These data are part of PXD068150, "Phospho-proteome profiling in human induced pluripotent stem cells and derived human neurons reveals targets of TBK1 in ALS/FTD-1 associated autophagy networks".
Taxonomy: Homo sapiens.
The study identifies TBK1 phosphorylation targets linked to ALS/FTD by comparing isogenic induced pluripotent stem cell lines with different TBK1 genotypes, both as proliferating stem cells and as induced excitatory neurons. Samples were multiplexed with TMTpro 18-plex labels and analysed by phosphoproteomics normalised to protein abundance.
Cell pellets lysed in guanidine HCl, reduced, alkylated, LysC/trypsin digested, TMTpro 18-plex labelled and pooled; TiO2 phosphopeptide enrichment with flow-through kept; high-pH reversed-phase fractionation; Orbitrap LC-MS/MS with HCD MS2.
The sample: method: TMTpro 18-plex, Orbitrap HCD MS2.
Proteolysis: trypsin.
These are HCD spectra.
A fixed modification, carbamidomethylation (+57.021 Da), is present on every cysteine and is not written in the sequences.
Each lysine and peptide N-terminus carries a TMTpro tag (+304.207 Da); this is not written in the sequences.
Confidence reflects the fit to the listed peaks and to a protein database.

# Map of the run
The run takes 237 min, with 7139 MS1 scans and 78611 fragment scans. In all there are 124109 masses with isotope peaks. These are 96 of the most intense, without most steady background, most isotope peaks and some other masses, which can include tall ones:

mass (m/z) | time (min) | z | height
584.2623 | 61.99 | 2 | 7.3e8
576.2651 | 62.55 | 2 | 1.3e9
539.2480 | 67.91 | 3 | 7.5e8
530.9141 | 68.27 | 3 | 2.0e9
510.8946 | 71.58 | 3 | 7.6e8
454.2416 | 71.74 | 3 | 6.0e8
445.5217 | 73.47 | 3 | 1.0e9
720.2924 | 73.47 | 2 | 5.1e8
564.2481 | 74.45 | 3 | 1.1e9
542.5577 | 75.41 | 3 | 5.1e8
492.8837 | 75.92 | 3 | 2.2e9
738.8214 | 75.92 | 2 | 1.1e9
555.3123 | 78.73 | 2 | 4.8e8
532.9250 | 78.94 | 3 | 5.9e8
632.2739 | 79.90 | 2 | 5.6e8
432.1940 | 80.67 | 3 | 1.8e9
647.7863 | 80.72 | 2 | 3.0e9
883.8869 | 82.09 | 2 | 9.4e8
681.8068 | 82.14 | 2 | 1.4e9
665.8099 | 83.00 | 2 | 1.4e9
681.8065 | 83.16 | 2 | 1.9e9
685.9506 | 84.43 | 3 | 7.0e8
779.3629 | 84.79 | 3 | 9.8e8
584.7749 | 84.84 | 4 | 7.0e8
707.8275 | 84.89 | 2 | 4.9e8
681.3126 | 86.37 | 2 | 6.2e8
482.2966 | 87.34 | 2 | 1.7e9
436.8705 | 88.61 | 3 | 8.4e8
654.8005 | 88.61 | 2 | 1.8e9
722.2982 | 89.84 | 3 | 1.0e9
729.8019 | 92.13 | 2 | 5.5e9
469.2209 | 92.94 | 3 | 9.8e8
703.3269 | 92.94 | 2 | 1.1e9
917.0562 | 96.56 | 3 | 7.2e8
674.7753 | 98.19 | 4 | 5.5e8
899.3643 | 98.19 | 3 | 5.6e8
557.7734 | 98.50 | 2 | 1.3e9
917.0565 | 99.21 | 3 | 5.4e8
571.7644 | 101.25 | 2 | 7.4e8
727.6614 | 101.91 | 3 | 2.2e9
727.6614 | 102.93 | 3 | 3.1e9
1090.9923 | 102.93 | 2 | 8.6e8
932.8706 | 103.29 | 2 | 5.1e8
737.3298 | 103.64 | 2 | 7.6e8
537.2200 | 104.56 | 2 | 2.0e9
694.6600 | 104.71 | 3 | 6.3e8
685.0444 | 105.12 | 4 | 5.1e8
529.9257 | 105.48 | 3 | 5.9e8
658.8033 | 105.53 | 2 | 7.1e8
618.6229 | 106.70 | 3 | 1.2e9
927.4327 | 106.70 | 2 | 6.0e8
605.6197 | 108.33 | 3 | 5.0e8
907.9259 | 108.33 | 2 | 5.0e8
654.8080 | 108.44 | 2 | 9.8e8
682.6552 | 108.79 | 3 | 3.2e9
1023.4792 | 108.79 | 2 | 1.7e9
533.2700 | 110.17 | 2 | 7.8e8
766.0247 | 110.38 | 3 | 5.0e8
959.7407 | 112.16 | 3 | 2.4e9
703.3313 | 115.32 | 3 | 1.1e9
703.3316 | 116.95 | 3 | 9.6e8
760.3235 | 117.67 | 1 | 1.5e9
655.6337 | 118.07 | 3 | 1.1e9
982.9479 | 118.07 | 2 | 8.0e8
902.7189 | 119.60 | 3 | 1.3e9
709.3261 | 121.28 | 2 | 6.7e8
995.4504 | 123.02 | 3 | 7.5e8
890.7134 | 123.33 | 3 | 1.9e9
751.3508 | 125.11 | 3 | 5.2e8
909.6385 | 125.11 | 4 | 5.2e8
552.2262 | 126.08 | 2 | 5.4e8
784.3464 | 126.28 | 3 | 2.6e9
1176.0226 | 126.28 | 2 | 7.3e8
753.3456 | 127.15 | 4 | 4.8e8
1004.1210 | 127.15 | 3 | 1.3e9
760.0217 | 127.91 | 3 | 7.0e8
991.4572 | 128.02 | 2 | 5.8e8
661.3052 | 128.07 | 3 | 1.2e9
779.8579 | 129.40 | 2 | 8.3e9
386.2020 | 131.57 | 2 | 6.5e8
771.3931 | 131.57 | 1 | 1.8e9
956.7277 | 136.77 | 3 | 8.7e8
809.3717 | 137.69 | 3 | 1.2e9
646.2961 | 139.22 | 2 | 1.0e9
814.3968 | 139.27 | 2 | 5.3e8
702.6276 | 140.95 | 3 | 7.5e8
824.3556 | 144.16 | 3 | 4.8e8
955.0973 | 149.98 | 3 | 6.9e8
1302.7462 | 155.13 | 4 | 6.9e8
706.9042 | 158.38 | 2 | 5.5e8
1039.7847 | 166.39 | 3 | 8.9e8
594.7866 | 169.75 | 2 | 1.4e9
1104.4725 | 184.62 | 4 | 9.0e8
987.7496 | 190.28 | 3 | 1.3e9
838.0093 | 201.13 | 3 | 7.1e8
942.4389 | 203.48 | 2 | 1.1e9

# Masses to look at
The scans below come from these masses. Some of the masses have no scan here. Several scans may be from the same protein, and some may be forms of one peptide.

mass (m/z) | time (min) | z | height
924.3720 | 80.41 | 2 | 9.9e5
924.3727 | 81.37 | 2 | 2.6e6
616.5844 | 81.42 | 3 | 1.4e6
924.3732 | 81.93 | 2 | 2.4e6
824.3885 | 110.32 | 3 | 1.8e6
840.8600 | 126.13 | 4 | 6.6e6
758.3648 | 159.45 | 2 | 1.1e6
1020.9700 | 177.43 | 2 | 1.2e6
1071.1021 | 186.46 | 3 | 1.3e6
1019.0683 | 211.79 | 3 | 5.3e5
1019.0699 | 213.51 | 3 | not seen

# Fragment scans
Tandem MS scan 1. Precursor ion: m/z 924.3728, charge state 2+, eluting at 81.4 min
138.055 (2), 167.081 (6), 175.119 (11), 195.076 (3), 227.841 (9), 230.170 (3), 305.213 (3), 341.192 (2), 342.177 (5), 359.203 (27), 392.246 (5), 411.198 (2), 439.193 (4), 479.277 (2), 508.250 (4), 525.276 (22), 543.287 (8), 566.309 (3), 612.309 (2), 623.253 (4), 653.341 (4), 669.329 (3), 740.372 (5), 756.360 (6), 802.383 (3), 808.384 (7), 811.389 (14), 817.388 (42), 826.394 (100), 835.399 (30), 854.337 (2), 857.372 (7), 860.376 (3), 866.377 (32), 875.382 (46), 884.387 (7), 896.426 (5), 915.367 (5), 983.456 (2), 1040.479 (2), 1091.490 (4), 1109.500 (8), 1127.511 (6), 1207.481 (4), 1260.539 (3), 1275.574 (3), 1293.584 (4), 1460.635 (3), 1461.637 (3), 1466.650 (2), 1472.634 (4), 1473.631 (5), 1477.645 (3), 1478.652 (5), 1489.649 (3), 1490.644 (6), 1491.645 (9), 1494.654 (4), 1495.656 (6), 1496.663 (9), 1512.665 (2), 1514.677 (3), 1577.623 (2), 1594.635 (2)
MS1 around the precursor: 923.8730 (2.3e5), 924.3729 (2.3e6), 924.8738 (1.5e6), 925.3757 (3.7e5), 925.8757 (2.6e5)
Assignment: SSSSSSS[Phospho]SGSPS[Phospho]PSR (prob. 55%); alternatively SSSSSS[Phospho]SSGSPS[Phospho]PSR (prob. 30%); alternatively SSSSSSS[Phospho]SGS[Phospho]PSPSR (prob. 5%)
Same sequence; the site is what is uncertain.
Assigned peaks, assuming the first:
138.055 2 unassigned
167.081 6 unassigned
175.119 11 y1+
195.076 3 unassigned
227.841 9 unassigned
230.170 3 unassigned
305.213 3 cleaved tag
341.192 2 y3-H2O+
342.177 5 y3-NH3+
359.203 27 y3+
392.246 5 b1+
411.198 2 unassigned
439.193 4 unassigned
479.277 2 b2+
508.250 4 unassigned
525.276 22 y5-H3PO4+
543.287 8 unassigned
566.309 3 b3+
612.309 2 y6-H3PO4+
623.253 4 y5+
653.341 4 b4+
669.329 3 y7-H3PO4+
740.372 5 b5+
756.360 6 y8-H3PO4+
802.383 3 unassigned
808.384 7 unassigned
811.389 14 unassigned
817.388 42 unassigned
826.394 100 unassigned
835.399 30 unassigned
854.337 2 y8+
857.372 7 unassigned
860.376 3 unassigned
866.377 32 unassigned
875.382 46 parent-H3PO4++
884.387 7 unassigned
896.426 5 b7-H3PO4+
915.367 5 parent-H2O++
983.456 2 b8-H3PO4+
1040.479 2 b9-H3PO4+
1091.490 4 unassigned
1109.500 8 unassigned
1127.511 6 b10-H3PO4+
1207.481 4 b10-H2O+
1260.539 3 unassigned
1275.574 3 unassigned
1293.584 4 unassigned
1460.635 3 unassigned
1461.637 3 unassigned
1466.650 2 unassigned
1472.634 4 unassigned
1473.631 5 unassigned
1477.645 3 unassigned
1478.652 5 unassigned
1489.649 3 unassigned
1490.644 6 unassigned
1491.645 9 unassigned
1494.654 4 unassigned
1495.656 6 unassigned
1496.663 9 unassigned
1512.665 2 unassigned
1514.677 3 unassigned
1577.623 2 unassigned
1594.635 2 unassigned

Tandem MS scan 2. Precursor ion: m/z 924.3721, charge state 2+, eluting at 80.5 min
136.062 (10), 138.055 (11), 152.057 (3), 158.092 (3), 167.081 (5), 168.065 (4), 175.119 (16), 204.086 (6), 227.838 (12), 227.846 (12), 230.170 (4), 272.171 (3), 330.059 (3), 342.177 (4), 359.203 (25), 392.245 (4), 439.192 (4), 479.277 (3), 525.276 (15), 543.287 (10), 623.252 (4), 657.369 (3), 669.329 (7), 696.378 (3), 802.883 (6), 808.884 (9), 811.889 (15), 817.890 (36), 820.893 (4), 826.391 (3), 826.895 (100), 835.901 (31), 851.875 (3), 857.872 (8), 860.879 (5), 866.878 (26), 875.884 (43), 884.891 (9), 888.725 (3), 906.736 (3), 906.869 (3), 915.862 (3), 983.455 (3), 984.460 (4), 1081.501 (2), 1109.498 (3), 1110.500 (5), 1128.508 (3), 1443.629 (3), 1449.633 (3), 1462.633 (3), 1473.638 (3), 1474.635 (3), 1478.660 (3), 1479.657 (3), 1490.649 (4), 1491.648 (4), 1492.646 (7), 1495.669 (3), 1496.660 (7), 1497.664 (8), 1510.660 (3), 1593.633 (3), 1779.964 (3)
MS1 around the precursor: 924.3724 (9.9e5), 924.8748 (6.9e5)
Assignment: SSS[Phospho]SSSSSGSPS[Phospho]PSR (prob. 20%); alternatively SSS[Phospho]SSSSSGS[Phospho]PSPSR (prob. 10%); alternatively SSSS[Phospho]SSSSGSPS[Phospho]PSR (prob. 10%); alternatively SSSSS[Phospho]SSSGSPS[Phospho]PSR (prob. 10%); alternatively something else (prob. 50%)
Same sequence; the site is what is uncertain.
Assigned peaks, assuming the first:
136.062 10 unassigned
138.055 11 unassigned
152.057 3 unassigned
158.092 3 y1-NH3+
167.081 5 unassigned
168.065 4 unassigned
175.119 16 y1+
204.086 6 unassigned
227.838 12 unassigned
227.846 12 unassigned
230.170 4 unassigned
272.171 3 unassigned
330.059 3 unassigned
342.177 4 y3-NH3+
359.203 25 y3+
392.245 4 b1+
439.192 4 unassigned
479.277 3 b2+
525.276 15 y5-H3PO4+
543.287 10 unassigned
623.252 4 y5+
657.369 3 unassigned
669.329 7 y7-H3PO4+
696.378 3 unassigned
802.883 6 unassigned
808.884 9 unassigned
811.889 15 unassigned
817.890 36 unassigned
820.893 4 unassigned
826.391 3 unassigned
826.895 100 unassigned
835.901 31 unassigned
851.875 3 unassigned
857.872 8 unassigned
860.879 5 unassigned
866.878 26 unassigned
875.884 43 unassigned
884.891 9 unassigned
888.725 3 unassigned
906.736 3 unassigned
906.869 3 unassigned
915.862 3 parent-NH3++
983.455 3 b8-H3PO4+
984.460 4 b8-H3PO4+ M+1
1081.501 2 unassigned
1109.498 3 unassigned
1110.500 5 unassigned
1128.508 3 unassigned
1443.629 3 unassigned
1449.633 3 unassigned
1462.633 3 unassigned
1473.638 3 unassigned
1474.635 3 unassigned
1478.660 3 unassigned
1479.657 3 unassigned
1490.649 4 unassigned
1491.648 4 unassigned
1492.646 7 unassigned
1495.669 3 unassigned
1496.660 7 unassigned
1497.664 8 unassigned
1510.660 3 unassigned
1593.633 3 unassigned
1779.964 3 unassigned

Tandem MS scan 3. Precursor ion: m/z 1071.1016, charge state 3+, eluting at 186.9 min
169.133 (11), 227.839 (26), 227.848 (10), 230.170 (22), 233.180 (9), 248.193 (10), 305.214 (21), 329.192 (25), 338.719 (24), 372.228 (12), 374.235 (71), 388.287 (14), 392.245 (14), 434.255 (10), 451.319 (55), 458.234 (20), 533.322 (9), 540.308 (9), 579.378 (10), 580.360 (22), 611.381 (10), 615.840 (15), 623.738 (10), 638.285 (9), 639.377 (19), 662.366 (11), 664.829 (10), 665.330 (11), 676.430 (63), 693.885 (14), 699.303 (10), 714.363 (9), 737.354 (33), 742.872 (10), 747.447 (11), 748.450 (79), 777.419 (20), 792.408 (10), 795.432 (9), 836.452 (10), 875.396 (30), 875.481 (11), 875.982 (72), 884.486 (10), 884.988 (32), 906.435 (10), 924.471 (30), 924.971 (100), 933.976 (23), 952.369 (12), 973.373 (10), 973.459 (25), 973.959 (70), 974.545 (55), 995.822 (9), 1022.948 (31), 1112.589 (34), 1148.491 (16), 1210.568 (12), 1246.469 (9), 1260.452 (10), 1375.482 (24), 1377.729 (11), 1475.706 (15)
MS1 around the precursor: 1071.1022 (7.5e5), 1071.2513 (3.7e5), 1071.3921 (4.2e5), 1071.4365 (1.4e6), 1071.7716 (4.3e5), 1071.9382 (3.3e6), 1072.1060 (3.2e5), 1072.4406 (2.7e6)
Assignment: RAQT[Phospho]ASSIEVGVGEPVS[Phospho]S[Phospho]DS[Phospho]GDEGPR (prob. 75%); alternatively RAQTAS[Phospho]SIEVGVGEPVS[Phospho]S[Phospho]DS[Phospho]GDEGPR (prob. 5%); alternatively RAQTASS[Phospho]IEVGVGEPVS[Phospho]S[Phospho]DS[Phospho]GDEGPR (prob. 5%); alternatively something else (prob. 15%)
Same sequence; the site is what is uncertain.
Assigned peaks, assuming the first:
169.133 11 unassigned
227.839 26 unassigned
227.848 10 unassigned
230.170 22 unassigned
233.180 9 unassigned
248.193 10 unassigned
305.214 21 cleaved tag
329.192 25 y3+
338.719 24 unassigned
372.228 12 b4-H3PO4++
374.235 71 unassigned
388.287 14 unassigned
392.245 14 unassigned
434.255 10 unassigned
451.319 55 unassigned
458.234 20 y4+
533.322 9 unassigned
540.308 9 unassigned
579.378 10 unassigned
580.360 22 unassigned
611.381 10 unassigned
615.840 15 b9-H3PO4++
623.738 10 unassigned
638.285 9 unassigned
639.377 19 unassigned
662.366 11 unassigned
664.829 10 b9++
665.330 11 b9++ M+1
676.430 63 unassigned
693.885 14 b11-H3PO4++
699.303 10 y7-H3PO4+
714.363 9 b10++
737.354 33 unassigned
742.872 10 b11++
747.447 11 unassigned
748.450 79 unassigned
777.419 20 unassigned
792.408 10 b12++
795.432 9 unassigned
836.452 10 b14-H3PO4++
875.396 30 unassigned
875.481 11 unassigned
875.982 72 unassigned
884.486 10 unassigned
884.988 32 unassigned
906.435 10 unassigned
924.471 30 unassigned
924.971 100 unassigned
933.976 23 unassigned
952.369 12 unassigned
973.373 10 unassigned
973.459 25 unassigned
973.959 70 unassigned
974.545 55 unassigned
995.822 9 unassigned
1022.948 31 unassigned
1112.589 34 unassigned
1148.491 16 unassigned
1210.568 12 unassigned
1246.469 9 unassigned
1260.452 10 unassigned
1375.482 24 unassigned
1377.729 11 unassigned
1475.706 15 unassigned

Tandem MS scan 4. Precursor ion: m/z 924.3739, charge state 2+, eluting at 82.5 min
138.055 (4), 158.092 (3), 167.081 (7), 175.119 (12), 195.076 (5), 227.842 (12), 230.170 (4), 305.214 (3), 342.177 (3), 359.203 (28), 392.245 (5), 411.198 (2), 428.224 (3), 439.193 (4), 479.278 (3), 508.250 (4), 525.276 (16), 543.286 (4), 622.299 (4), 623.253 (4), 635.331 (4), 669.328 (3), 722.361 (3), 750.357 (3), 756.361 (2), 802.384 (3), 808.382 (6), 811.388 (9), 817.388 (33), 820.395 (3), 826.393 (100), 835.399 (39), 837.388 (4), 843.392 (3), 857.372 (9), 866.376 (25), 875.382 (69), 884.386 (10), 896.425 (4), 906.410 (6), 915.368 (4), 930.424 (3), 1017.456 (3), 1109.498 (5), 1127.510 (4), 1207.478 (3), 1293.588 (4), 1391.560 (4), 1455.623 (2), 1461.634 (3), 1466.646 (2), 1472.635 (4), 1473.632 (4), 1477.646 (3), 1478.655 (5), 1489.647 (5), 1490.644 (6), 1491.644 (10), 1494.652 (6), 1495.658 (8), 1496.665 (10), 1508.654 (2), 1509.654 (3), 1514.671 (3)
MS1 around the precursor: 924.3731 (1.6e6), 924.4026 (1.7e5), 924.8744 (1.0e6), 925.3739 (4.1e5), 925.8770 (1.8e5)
Assignment: SSS[Phospho]SSSSSGSPS[Phospho]PSR (prob. 55%); alternatively SSSS[Phospho]SSSSGSPS[Phospho]PSR (prob. 35%)
Same sequence; the site is what is uncertain.
Assigned peaks, assuming the first:
138.055 4 unassigned
158.092 3 y1-NH3+
167.081 7 unassigned
175.119 12 y1+
195.076 5 unassigned
227.842 12 unassigned
230.170 4 unassigned
305.214 3 cleaved tag
342.177 3 y3-NH3+
359.203 28 y3+
392.245 5 b1+
411.198 2 unassigned
428.224 3 y4-H3PO4+
439.193 4 unassigned
479.278 3 b2+
508.250 4 unassigned
525.276 16 y5-H3PO4+
543.286 4 unassigned
622.299 4 unassigned
623.253 4 y5+
635.331 4 b4-H3PO4+
669.328 3 y7-H3PO4+
722.361 3 b5-H3PO4+
750.357 3 unassigned
756.361 2 y8-H3PO4+
802.384 3 unassigned
808.382 6 unassigned
811.388 9 unassigned
817.388 33 unassigned
820.395 3 unassigned
826.393 100 unassigned
835.399 39 unassigned
837.388 4 unassigned
843.392 3 y9-H3PO4+
857.372 9 unassigned
866.376 25 unassigned
875.382 69 parent-H3PO4++
884.386 10 unassigned
896.425 4 b7-H3PO4+
906.410 6 unassigned
915.368 4 parent-H2O++
930.424 3 y10-H3PO4+
1017.456 3 y11-H3PO4+
1109.498 5 unassigned
1127.510 4 b10-H3PO4+
1207.478 3 b10-H2O+
1293.588 4 unassigned
1391.560 4 b12-H3PO4+
1455.623 2 unassigned
1461.634 3 unassigned
1466.646 2 unassigned
1472.635 4 unassigned
1473.632 4 unassigned
1477.646 3 unassigned
1478.655 5 unassigned
1489.647 5 unassigned
1490.644 6 unassigned
1491.644 10 unassigned
1494.652 6 unassigned
1495.658 8 unassigned
1496.665 10 unassigned
1508.654 2 unassigned
1509.654 3 unassigned
1514.671 3 unassigned

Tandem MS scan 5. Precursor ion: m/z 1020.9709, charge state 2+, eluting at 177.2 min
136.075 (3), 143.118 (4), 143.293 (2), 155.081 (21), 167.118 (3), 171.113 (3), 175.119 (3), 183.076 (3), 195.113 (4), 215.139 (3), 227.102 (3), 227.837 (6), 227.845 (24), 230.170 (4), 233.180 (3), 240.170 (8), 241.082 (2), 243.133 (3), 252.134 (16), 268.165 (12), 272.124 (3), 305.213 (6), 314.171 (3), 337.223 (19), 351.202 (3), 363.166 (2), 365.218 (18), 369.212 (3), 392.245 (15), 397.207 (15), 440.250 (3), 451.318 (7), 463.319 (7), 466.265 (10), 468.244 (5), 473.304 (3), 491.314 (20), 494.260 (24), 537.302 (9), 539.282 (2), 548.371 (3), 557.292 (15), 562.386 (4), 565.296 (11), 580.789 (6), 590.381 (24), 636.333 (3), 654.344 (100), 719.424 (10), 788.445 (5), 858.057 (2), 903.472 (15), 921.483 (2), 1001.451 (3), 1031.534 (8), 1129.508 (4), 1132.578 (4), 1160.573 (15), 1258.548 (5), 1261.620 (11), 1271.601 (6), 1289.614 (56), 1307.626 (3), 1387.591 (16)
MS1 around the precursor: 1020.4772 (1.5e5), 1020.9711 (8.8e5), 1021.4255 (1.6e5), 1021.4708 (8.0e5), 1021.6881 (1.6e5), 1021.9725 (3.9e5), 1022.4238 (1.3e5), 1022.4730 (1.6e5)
Assignment: SVVES[Phospho]DQEEPPGLEAA (prob. 99%)
Assigned peaks:
136.075 3 unassigned
143.118 4 GL-CO internal
143.293 2 unassigned
155.081 21 PG internal
167.118 3 PP-CO internal
171.113 3 GL internal
175.119 3 unassigned
183.076 3 unassigned
195.113 4 PP internal
215.139 3 LE-CO internal
227.102 3 EP internal
227.837 6 unassigned
227.845 24 unassigned
230.170 4 unassigned
233.180 3 unassigned
240.170 8 unassigned
241.082 2 unassigned
243.133 3 LE internal
252.134 16 PPG internal
268.165 12 PGL internal
272.124 3 y3-H2O+
305.213 6 cleaved tag
314.171 3 LEA internal
337.223 19 unassigned
351.202 3 unassigned
363.166 2 unassigned
365.218 18 PPGL internal
369.212 3 unassigned
392.245 15 b1+
397.207 15 PGLE internal
440.250 3 unassigned
451.318 7 unassigned
463.319 7 a2+
466.265 10 unassigned
468.244 5 PGLEA internal
473.304 3 b2-H2O+
491.314 20 b2+
494.260 24 PPGLE internal
537.302 9 unassigned
539.282 2 y6-H2O+
548.371 3 unassigned
557.292 15 y6+
562.386 4 a3+
565.296 11 PPGLEA internal
580.789 6 unassigned
590.381 24 b3+
636.333 3 y7-H2O+
654.344 100 y7+
719.424 10 b4+
788.445 5 b5-H3PO4+
858.057 2 unassigned
903.472 15 b6-H3PO4+
921.483 2 unassigned
1001.451 3 b6+
1031.534 8 b7-H3PO4+
1129.508 4 b7+
1132.578 4 unassigned
1160.573 15 b8-H3PO4+
1258.548 5 b8+
1261.620 11 unassigned
1271.601 6 unassigned
1289.614 56 b9-H3PO4+
1307.626 3 unassigned
1387.591 16 b9+

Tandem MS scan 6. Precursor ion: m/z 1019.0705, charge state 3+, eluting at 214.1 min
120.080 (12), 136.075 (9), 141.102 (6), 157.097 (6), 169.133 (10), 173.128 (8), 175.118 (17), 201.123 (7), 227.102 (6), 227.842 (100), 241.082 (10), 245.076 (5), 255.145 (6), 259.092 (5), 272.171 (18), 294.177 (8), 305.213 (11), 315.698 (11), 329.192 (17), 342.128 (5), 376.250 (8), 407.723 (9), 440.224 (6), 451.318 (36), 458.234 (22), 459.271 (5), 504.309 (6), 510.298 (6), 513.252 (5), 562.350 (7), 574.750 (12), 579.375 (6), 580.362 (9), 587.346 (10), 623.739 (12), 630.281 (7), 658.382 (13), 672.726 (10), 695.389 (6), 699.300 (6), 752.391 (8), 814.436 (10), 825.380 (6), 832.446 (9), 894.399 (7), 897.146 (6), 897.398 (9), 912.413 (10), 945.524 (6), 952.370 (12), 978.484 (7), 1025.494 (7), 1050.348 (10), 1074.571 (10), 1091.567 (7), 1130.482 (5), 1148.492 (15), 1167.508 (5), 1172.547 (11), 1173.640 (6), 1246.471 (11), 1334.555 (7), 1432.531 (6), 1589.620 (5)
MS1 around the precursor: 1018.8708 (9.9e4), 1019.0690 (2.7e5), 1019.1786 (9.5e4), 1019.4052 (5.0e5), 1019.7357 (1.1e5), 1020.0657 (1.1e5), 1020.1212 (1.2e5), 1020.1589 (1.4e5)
Assignment: AQT[Phospho]ASSIEVGVGEPVS[Phospho]S[Phospho]DS[Phospho]GDEGPR (prob. 98%)
Assigned peaks:
120.080 12 unassigned
136.075 9 unassigned
141.102 6 unassigned
157.097 6 unassigned
169.133 10 unassigned
173.128 8 unassigned
175.118 17 y1+
201.123 7 unassigned
227.102 6 unassigned
227.842 100 unassigned
241.082 10 unassigned
245.076 5 unassigned
255.145 6 y2-NH3+
259.092 5 unassigned
272.171 18 y2+
294.177 8 unassigned
305.213 11 cleaved tag
315.698 11 unassigned
329.192 17 y3+
342.128 5 unassigned
376.250 8 b1+
407.723 9 unassigned
440.224 6 y4-H2O+
451.318 36 unassigned
458.234 22 y4+
459.271 5 unassigned
504.309 6 b2+
510.298 6 unassigned
513.252 5 unassigned
562.350 7 unassigned
574.750 12 unassigned
579.375 6 unassigned
580.362 9 unassigned
587.346 10 b3-H3PO4+
623.739 12 unassigned
630.281 7 y6+
658.382 13 b4-H3PO4+
672.726 10 y12-H3PO4++
695.389 6 unassigned
699.300 6 y7-H3PO4+
752.391 8 unassigned
814.436 10 unassigned
825.380 6 b5-H2O+
832.446 9 b6-H3PO4+
894.399 7 unassigned
897.146 6 unassigned
897.398 9 unassigned
912.413 10 b6-H2O+
945.524 6 b7-H3PO4+
952.370 12 unassigned
978.484 7 unassigned
1025.494 7 b7-H2O+
1050.348 10 unassigned
1074.571 10 b8-H3PO4+
1091.567 7 unassigned
1130.482 5 unassigned
1148.492 15 unassigned
1167.508 5 unassigned
1172.547 11 b8+
1173.640 6 b9-H3PO4+
1246.471 11 unassigned
1334.555 7 unassigned
1432.531 6 unassigned
1589.620 5 unassigned

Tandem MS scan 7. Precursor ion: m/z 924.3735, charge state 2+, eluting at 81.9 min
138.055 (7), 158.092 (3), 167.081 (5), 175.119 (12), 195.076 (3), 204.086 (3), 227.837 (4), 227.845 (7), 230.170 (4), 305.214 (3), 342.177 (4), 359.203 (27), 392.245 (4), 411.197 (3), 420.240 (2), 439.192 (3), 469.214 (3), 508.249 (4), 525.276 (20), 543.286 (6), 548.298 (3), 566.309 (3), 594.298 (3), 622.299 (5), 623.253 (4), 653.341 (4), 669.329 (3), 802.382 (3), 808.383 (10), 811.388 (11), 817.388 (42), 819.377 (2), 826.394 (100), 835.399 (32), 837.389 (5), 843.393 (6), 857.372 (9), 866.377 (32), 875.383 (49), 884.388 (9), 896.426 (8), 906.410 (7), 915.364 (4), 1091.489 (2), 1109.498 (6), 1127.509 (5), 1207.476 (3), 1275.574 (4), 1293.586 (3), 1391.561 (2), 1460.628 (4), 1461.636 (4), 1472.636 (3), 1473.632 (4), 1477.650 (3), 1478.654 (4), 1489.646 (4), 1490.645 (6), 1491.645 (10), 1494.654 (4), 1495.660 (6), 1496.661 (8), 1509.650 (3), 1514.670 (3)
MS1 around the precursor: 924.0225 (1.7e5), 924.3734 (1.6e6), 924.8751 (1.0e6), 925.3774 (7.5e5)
Assignment: SSSSS[Phospho]SSSGSPS[Phospho]PSR (prob. 45%); alternatively SSSSSS[Phospho]SSGSPS[Phospho]PSR (prob. 40%); alternatively something else (prob. 15%)
Same sequence; the site is what is uncertain.
Assigned peaks, assuming the first:
138.055 7 unassigned
158.092 3 y1-NH3+
167.081 5 unassigned
175.119 12 y1+
195.076 3 unassigned
204.086 3 unassigned
227.837 4 unassigned
227.845 7 unassigned
230.170 4 unassigned
305.214 3 cleaved tag
342.177 4 y3-NH3+
359.203 27 y3+
392.245 4 b1+
411.197 3 unassigned
420.240 2 unassigned
439.192 3 unassigned
469.214 3 unassigned
508.249 4 unassigned
525.276 20 y5-H3PO4+
543.286 6 unassigned
548.298 3 b3-H2O+
566.309 3 b3+
594.298 3 unassigned
622.299 5 unassigned
623.253 4 y5+
653.341 4 b4+
669.329 3 y7-H3PO4+
802.382 3 unassigned
808.383 10 unassigned
811.388 11 unassigned
817.388 42 unassigned
819.377 2 unassigned
826.394 100 unassigned
835.399 32 unassigned
837.389 5 unassigned
843.393 6 y9-H3PO4+
857.372 9 unassigned
866.377 32 unassigned
875.383 49 parent-H3PO4++
884.388 9 unassigned
896.426 8 b7-H3PO4+
906.410 7 unassigned
915.364 4 parent-H2O++
1091.489 2 unassigned
1109.498 6 unassigned
1127.509 5 b10-H3PO4+
1207.476 3 b10-H2O+
1275.574 4 unassigned
1293.586 3 unassigned
1391.561 2 b12-H3PO4+
1460.628 4 unassigned
1461.636 4 unassigned
1472.636 3 unassigned
1473.632 4 unassigned
1477.650 3 unassigned
1478.654 4 unassigned
1489.646 4 unassigned
1490.645 6 unassigned
1491.645 10 unassigned
1494.654 4 unassigned
1495.660 6 unassigned
1496.661 8 unassigned
1509.650 3 unassigned
1514.670 3 unassigned

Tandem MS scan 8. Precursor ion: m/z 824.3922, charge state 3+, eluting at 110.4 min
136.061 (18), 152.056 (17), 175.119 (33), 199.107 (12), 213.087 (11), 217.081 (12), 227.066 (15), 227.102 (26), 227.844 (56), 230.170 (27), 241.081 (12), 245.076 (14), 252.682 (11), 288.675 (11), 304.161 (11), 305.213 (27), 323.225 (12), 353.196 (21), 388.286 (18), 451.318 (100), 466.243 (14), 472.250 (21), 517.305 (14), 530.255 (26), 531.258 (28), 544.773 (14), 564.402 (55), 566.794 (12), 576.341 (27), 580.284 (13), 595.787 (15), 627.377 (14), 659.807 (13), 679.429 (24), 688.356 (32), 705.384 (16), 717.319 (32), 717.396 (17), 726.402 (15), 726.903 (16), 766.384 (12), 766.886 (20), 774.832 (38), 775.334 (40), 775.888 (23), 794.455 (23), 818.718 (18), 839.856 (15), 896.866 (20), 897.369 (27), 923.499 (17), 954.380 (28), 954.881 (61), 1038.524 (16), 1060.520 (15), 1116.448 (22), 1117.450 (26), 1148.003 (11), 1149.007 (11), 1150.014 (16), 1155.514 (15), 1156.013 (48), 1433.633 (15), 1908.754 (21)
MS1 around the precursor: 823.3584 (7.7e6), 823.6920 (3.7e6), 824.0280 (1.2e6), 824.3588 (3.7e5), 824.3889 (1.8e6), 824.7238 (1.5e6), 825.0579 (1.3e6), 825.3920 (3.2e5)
Assignment: RDEPEEEEDDEDDLK (prob. 99%)
Assigned peaks:
136.061 18 unassigned
152.056 17 unassigned
175.119 33 unassigned
199.107 12 unassigned
213.087 11 unassigned
217.081 12 unassigned
227.066 15 unassigned
227.102 26 unassigned
227.844 56 unassigned
230.170 27 unassigned
241.081 12 unassigned
245.076 14 unassigned
252.682 11 unassigned
288.675 11 b2++
304.161 11 unassigned
305.213 27 cleaved tag
323.225 12 unassigned
353.196 21 b3++
388.286 18 unassigned
451.318 100 y1+
466.243 14 b5++
472.250 21 unassigned
517.305 14 unassigned
530.255 26 unassigned
531.258 28 unassigned
544.773 14 unassigned
564.402 55 y2+
566.794 12 unassigned
576.341 27 b2+
580.284 13 unassigned
595.787 15 unassigned
627.377 14 unassigned
659.807 13 b8++
679.429 24 y3+
688.356 32 b3-NH3+
705.384 16 b3+
717.319 32 b9++
717.396 17 unassigned
726.402 15 unassigned
726.903 16 unassigned
766.384 12 unassigned
766.886 20 unassigned
774.832 38 b10++
775.334 40 b10++ M+1
775.888 23 unassigned
794.455 23 y4+
818.718 18 parent-NH3+++
839.856 15 unassigned
896.866 20 b12++
897.369 27 b12++ M+1
923.499 17 y5+
954.380 28 b13++
954.881 61 b13++ M+1
1038.524 16 y6+
1060.520 15 b6+
1116.448 22 unassigned
1117.450 26 unassigned
1148.003 11 unassigned
1149.007 11 unassigned
1150.014 16 unassigned
1155.514 15 unassigned
1156.013 48 unassigned
1433.633 15 b9+
1908.754 21 unassigned

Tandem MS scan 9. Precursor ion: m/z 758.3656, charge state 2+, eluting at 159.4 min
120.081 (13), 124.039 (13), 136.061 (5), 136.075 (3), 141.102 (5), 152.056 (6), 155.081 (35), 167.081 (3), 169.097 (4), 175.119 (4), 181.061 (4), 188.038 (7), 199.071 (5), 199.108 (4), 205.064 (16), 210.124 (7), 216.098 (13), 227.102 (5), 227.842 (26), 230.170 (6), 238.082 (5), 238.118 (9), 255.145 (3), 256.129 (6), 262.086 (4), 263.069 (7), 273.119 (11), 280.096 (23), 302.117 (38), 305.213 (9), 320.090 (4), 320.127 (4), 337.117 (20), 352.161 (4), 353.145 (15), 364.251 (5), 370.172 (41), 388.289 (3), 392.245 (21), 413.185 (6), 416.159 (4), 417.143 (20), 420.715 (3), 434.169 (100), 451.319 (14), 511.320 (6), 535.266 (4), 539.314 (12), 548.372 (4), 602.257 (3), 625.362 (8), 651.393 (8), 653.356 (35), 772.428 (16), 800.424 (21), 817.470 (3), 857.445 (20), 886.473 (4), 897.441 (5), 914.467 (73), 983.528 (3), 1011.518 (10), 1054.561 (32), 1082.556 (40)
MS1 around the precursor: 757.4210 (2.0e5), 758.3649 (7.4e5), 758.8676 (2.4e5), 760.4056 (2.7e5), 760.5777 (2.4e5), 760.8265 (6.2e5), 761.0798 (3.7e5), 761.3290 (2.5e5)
Assignment: SFNFGGPAPGM[Oxidation]N (prob. 99%)
Assigned peaks:
120.081 13 immonium F
124.039 13 unassigned
136.061 5 unassigned
136.075 3 unassigned
141.102 5 PA-CO internal
152.056 6 unassigned
155.081 35 GP internal
167.081 3 unassigned
169.097 4 PA internal
175.119 4 unassigned
181.061 4 unassigned
188.038 7 unassigned
199.071 5 unassigned
199.108 4 unassigned
205.064 16 GM[Oxidation] internal
210.124 7 unassigned
216.098 13 y2-CH4SO+
227.102 5 unassigned
227.842 26 unassigned
230.170 6 unassigned
238.082 5 unassigned
238.118 9 unassigned
255.145 3 unassigned
256.129 6 unassigned
262.086 4 y2-H2O+
263.069 7 y2-NH3+
273.119 11 y3-CH4SO+
280.096 23 y2+
302.117 38 PGM[Oxidation] internal
305.213 9 cleaved tag
320.090 4 y3-NH3+
320.127 4 unassigned
337.117 20 y3+
352.161 4 unassigned
353.145 15 unassigned
364.251 5 a1+
370.172 41 y4-CH4SO+
388.289 3 unassigned
392.245 21 b1+
413.185 6 unassigned
416.159 4 y4-H2O+
417.143 20 y4-NH3+
420.715 3 unassigned
434.169 100 y4+
451.319 14 unassigned
511.320 6 a2+
535.266 4 unassigned
539.314 12 b2+
548.372 4 unassigned
602.257 3 y6+
625.362 8 a3+
651.393 8 unassigned
653.356 35 b3+
772.428 16 a4+
800.424 21 b4+
817.470 3 unassigned
857.445 20 b5+
886.473 4 a6+
897.441 5 b6-NH3+
914.467 73 b6+
983.528 3 a7+
1011.518 10 b7+
1054.561 32 a8+
1082.556 40 b8+

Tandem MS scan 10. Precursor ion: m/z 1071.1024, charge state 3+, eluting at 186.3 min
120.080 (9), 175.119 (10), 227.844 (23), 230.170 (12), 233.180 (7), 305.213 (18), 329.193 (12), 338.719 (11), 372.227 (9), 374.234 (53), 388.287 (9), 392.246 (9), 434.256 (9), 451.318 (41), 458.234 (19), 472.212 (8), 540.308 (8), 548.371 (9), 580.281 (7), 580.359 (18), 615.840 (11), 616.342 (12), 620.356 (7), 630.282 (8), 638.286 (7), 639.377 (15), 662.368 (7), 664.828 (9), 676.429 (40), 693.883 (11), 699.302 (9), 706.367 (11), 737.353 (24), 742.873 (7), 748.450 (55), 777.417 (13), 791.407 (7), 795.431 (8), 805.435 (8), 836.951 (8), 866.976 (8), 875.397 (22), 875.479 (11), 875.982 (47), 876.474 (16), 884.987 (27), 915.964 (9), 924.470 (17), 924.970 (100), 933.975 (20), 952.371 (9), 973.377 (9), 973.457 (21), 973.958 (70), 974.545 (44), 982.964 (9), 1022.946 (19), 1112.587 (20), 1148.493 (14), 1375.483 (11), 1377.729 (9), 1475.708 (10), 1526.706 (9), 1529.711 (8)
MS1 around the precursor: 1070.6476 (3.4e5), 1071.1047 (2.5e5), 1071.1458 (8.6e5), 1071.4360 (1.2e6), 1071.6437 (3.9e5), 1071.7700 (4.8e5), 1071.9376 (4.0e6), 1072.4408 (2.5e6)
Against scan 6, this peptide measures about 156.10 Da heavier. Recurring here: scan 6's y1+, y3+, y4+ and y6+.
Assignment: RAQT[Phospho]ASSIEVGVGEPVS[Phospho]S[Phospho]DS[Phospho]GDEGPR (prob. 70%); alternatively RAQTAS[Phospho]SIEVGVGEPVS[Phospho]S[Phospho]DS[Phospho]GDEGPR (prob. 10%); alternatively RAQTASS[Phospho]IEVGVGEPVS[Phospho]S[Phospho]DS[Phospho]GDEGPR (prob. 10%); alternatively something else (prob. 10%)
Same sequence; the site is what is uncertain.
Assigned peaks, assuming the first:
120.080 9 unassigned
175.119 10 y1+
227.844 23 unassigned
230.170 12 unassigned
233.180 7 unassigned
305.213 18 cleaved tag
329.193 12 y3+
338.719 11 unassigned
372.227 9 b4-H3PO4++
374.234 53 unassigned
388.287 9 unassigned
392.246 9 unassigned
434.256 9 unassigned
451.318 41 unassigned
458.234 19 y4+
472.212 8 unassigned
540.308 8 unassigned
548.371 9 unassigned
580.281 7 unassigned
580.359 18 unassigned
615.840 11 b9-H3PO4++
616.342 12 b9-H3PO4++ M+1
620.356 7 unassigned
630.282 8 y6+
638.286 7 unassigned
639.377 15 unassigned
662.368 7 unassigned
664.828 9 b9++
676.429 40 unassigned
693.883 11 b11-H3PO4++
699.302 9 y7-H3PO4+
706.367 11 unassigned
737.353 24 unassigned
742.873 7 b11++
748.450 55 unassigned
777.417 13 unassigned
791.407 7 unassigned
795.431 8 unassigned
805.435 8 unassigned
836.951 8 unassigned
866.976 8 unassigned
875.397 22 unassigned
875.479 11 unassigned
875.982 47 unassigned
876.474 16 unassigned
884.987 27 unassigned
915.964 9 unassigned
924.470 17 unassigned
924.970 100 unassigned
933.975 20 unassigned
952.371 9 unassigned
973.377 9 unassigned
973.457 21 unassigned
973.958 70 unassigned
974.545 44 unassigned
982.964 9 unassigned
1022.946 19 unassigned
1112.587 20 unassigned
1148.493 14 unassigned
1375.483 11 unassigned
1377.729 9 unassigned
1475.708 10 unassigned
1526.706 9 unassigned
1529.711 8 unassigned

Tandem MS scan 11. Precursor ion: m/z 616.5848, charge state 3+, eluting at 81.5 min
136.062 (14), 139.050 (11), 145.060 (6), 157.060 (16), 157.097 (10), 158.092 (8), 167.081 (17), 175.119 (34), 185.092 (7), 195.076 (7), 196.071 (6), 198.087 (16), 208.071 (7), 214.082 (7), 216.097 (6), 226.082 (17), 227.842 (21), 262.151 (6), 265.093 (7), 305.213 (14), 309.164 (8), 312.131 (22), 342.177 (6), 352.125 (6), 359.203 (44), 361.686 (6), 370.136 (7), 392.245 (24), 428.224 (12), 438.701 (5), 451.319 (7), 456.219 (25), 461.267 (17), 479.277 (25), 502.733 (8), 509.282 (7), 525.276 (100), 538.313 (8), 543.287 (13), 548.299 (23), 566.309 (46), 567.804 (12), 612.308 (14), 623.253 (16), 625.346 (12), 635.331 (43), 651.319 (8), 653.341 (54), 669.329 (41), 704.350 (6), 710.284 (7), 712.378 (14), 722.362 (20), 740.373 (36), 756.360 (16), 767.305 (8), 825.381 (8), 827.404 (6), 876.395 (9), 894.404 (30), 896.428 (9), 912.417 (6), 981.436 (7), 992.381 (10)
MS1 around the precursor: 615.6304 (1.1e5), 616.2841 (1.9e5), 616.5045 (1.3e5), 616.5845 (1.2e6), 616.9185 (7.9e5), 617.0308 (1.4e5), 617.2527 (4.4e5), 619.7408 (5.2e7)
Assignment: SSSSSSS[Phospho]SGSPS[Phospho]PSR (prob. 90%)
Assigned peaks:
136.062 14 unassigned
139.050 11 unassigned
145.060 6 SG internal
157.060 16 unassigned
157.097 10 SP-CO internal
158.092 8 y1-NH3+
167.081 17 SP-H2O internal
175.119 34 y1+
185.092 7 SP internal
195.076 7 unassigned
196.071 6 unassigned
198.087 16 unassigned
208.071 7 unassigned
214.082 7 unassigned
216.097 6 unassigned
226.082 17 unassigned
227.842 21 unassigned
262.151 6 y2+
265.093 7 unassigned
305.213 14 cleaved tag
309.164 8 unassigned
312.131 22 y5++
342.177 6 y3-NH3+
352.125 6 unassigned
359.203 44 y3+
361.686 6 unassigned
370.136 7 unassigned
392.245 24 b1+
428.224 12 y4-H3PO4+
438.701 5 unassigned
451.319 7 unassigned
456.219 25 unassigned
461.267 17 b2-H2O+
479.277 25 b2+
502.733 8 unassigned
509.282 7 unassigned
525.276 100 y5-H3PO4+
538.313 8 a3+
543.287 13 unassigned
548.299 23 b3-H2O+
566.309 46 b3+
567.804 12 unassigned
612.308 14 y6-H3PO4+
623.253 16 y5+
625.346 12 a4+
635.331 43 b4-H2O+
651.319 8 unassigned
653.341 54 b4+
669.329 41 y7-H3PO4+
704.350 6 unassigned
710.284 7 y6+
712.378 14 a5+
722.362 20 b5-H2O+
740.373 36 b5+
756.360 16 y8-H3PO4+
767.305 8 y7+
825.381 8 unassigned
827.404 6 b6+
876.395 9 unassigned
894.404 30 unassigned
896.428 9 b7-H3PO4+
912.417 6 unassigned
981.436 7 unassigned
992.381 10 unassigned

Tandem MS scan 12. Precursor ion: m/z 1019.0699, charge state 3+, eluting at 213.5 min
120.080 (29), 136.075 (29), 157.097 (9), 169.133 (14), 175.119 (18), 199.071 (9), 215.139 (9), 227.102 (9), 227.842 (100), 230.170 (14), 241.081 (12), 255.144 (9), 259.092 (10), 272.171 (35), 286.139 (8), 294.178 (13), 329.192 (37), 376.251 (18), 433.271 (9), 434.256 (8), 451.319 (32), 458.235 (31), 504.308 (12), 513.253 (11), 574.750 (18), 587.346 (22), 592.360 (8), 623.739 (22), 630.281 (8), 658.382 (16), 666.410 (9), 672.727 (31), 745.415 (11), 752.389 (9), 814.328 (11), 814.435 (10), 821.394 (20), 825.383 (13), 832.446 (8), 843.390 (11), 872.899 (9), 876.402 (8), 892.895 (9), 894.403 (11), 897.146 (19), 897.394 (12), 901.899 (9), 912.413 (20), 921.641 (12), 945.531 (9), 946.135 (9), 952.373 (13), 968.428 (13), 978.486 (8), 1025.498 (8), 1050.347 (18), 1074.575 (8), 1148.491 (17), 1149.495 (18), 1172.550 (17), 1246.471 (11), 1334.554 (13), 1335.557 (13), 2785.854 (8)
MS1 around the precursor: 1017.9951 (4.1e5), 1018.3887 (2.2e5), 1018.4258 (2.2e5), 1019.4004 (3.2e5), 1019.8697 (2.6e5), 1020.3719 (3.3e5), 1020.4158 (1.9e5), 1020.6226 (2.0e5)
Same precursor as scan 6. The peaks in common include that scan's b1+, b2+, b8+, y1+, y2+, y3+, y4+ and y6+.
Assignment: AQT[Phospho]ASSIEVGVGEPVS[Phospho]S[Phospho]DS[Phospho]GDEGPR (prob. 98%)
Assigned peaks:
120.080 29 unassigned
136.075 29 unassigned
157.097 9 unassigned
169.133 14 unassigned
175.119 18 y1+
199.071 9 unassigned
215.139 9 unassigned
227.102 9 unassigned
227.842 100 unassigned
230.170 14 unassigned
241.081 12 unassigned
255.144 9 y2-NH3+
259.092 10 unassigned
272.171 35 y2+
286.139 8 EVG internal
294.178 13 unassigned
329.192 37 y3+
376.251 18 b1+
433.271 9 unassigned
434.256 8 unassigned
451.319 32 unassigned
458.235 31 y4+
504.308 12 b2+
513.253 11 unassigned
574.750 18 unassigned
587.346 22 b3-H3PO4+
592.360 8 unassigned
623.739 22 unassigned
630.281 8 y6+
658.382 16 b4-H3PO4+
666.410 9 unassigned
672.727 31 y12-H3PO4++
745.415 11 b5-H3PO4+
752.389 9 unassigned
814.328 11 y8-H3PO4+
814.435 10 unassigned
821.394 20 unassigned
825.383 13 b5-H2O+
832.446 8 b6-H3PO4+
843.390 11 b5+
872.899 9 unassigned
876.402 8 unassigned
892.895 9 unassigned
894.403 11 unassigned
897.146 19 unassigned
897.394 12 unassigned
901.899 9 unassigned
912.413 20 b6-H2O+
921.641 12 unassigned
945.531 9 b7-H3PO4+
946.135 9 unassigned
952.373 13 unassigned
968.428 13 unassigned
978.486 8 unassigned
1025.498 8 b7-H2O+
1050.347 18 unassigned
1074.575 8 b8-H3PO4+
1148.491 17 unassigned
1149.495 18 unassigned
1172.550 17 b8+
1246.471 11 unassigned
1334.554 13 unassigned
1335.557 13 unassigned
2785.854 8 unassigned

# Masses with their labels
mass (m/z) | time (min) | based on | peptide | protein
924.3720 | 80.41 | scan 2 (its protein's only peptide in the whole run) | SSS[Phospho]SSSSSGSPS[Phospho]PSR (only a guess) | RNPS1, if the peptide is right (rests on one peptide)
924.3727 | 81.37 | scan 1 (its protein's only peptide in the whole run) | SSSSSSS[Phospho]SGSPS[Phospho]PSR (site uncertain) | RNPS1 (rests on one peptide)
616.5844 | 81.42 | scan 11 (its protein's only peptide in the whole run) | SSSSSSS[Phospho]SGSPS[Phospho]PSR | RNPS1 (rests on one peptide)
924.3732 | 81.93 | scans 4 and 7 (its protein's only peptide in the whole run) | SSS[Phospho]SSSSSGSPS[Phospho]PSR (site uncertain) | RNPS1 (rests on one peptide)
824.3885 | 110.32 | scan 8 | RDEPEEEEDDEDDLK | WNK2
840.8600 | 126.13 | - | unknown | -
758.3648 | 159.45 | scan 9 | SFNFGGPAPGM[Oxidation]N | IPO7
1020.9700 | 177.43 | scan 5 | SVVES[Phospho]DQEEPPGLEAA | WNK2
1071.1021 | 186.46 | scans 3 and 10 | RAQT[Phospho]ASSIEVGVGEPVS[Phospho]S[Phospho]DS[Phospho]GDEGPR (site uncertain) | WNK2
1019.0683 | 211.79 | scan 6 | AQT[Phospho]ASSIEVGVGEPVS[Phospho]S[Phospho]DS[Phospho]GDEGPR | WNK2
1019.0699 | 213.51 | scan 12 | AQT[Phospho]ASSIEVGVGEPVS[Phospho]S[Phospho]DS[Phospho]GDEGPR | WNK2

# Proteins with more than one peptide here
- Scans 3, 5, 6, 8, 10 and 12: 4 peptides of Serine/threonine-protein kinase WNK2 (WNK2, Q9Y3S1). These scans cover residues 45-60, 170-184 and 1827-1852 of its 2297 residues.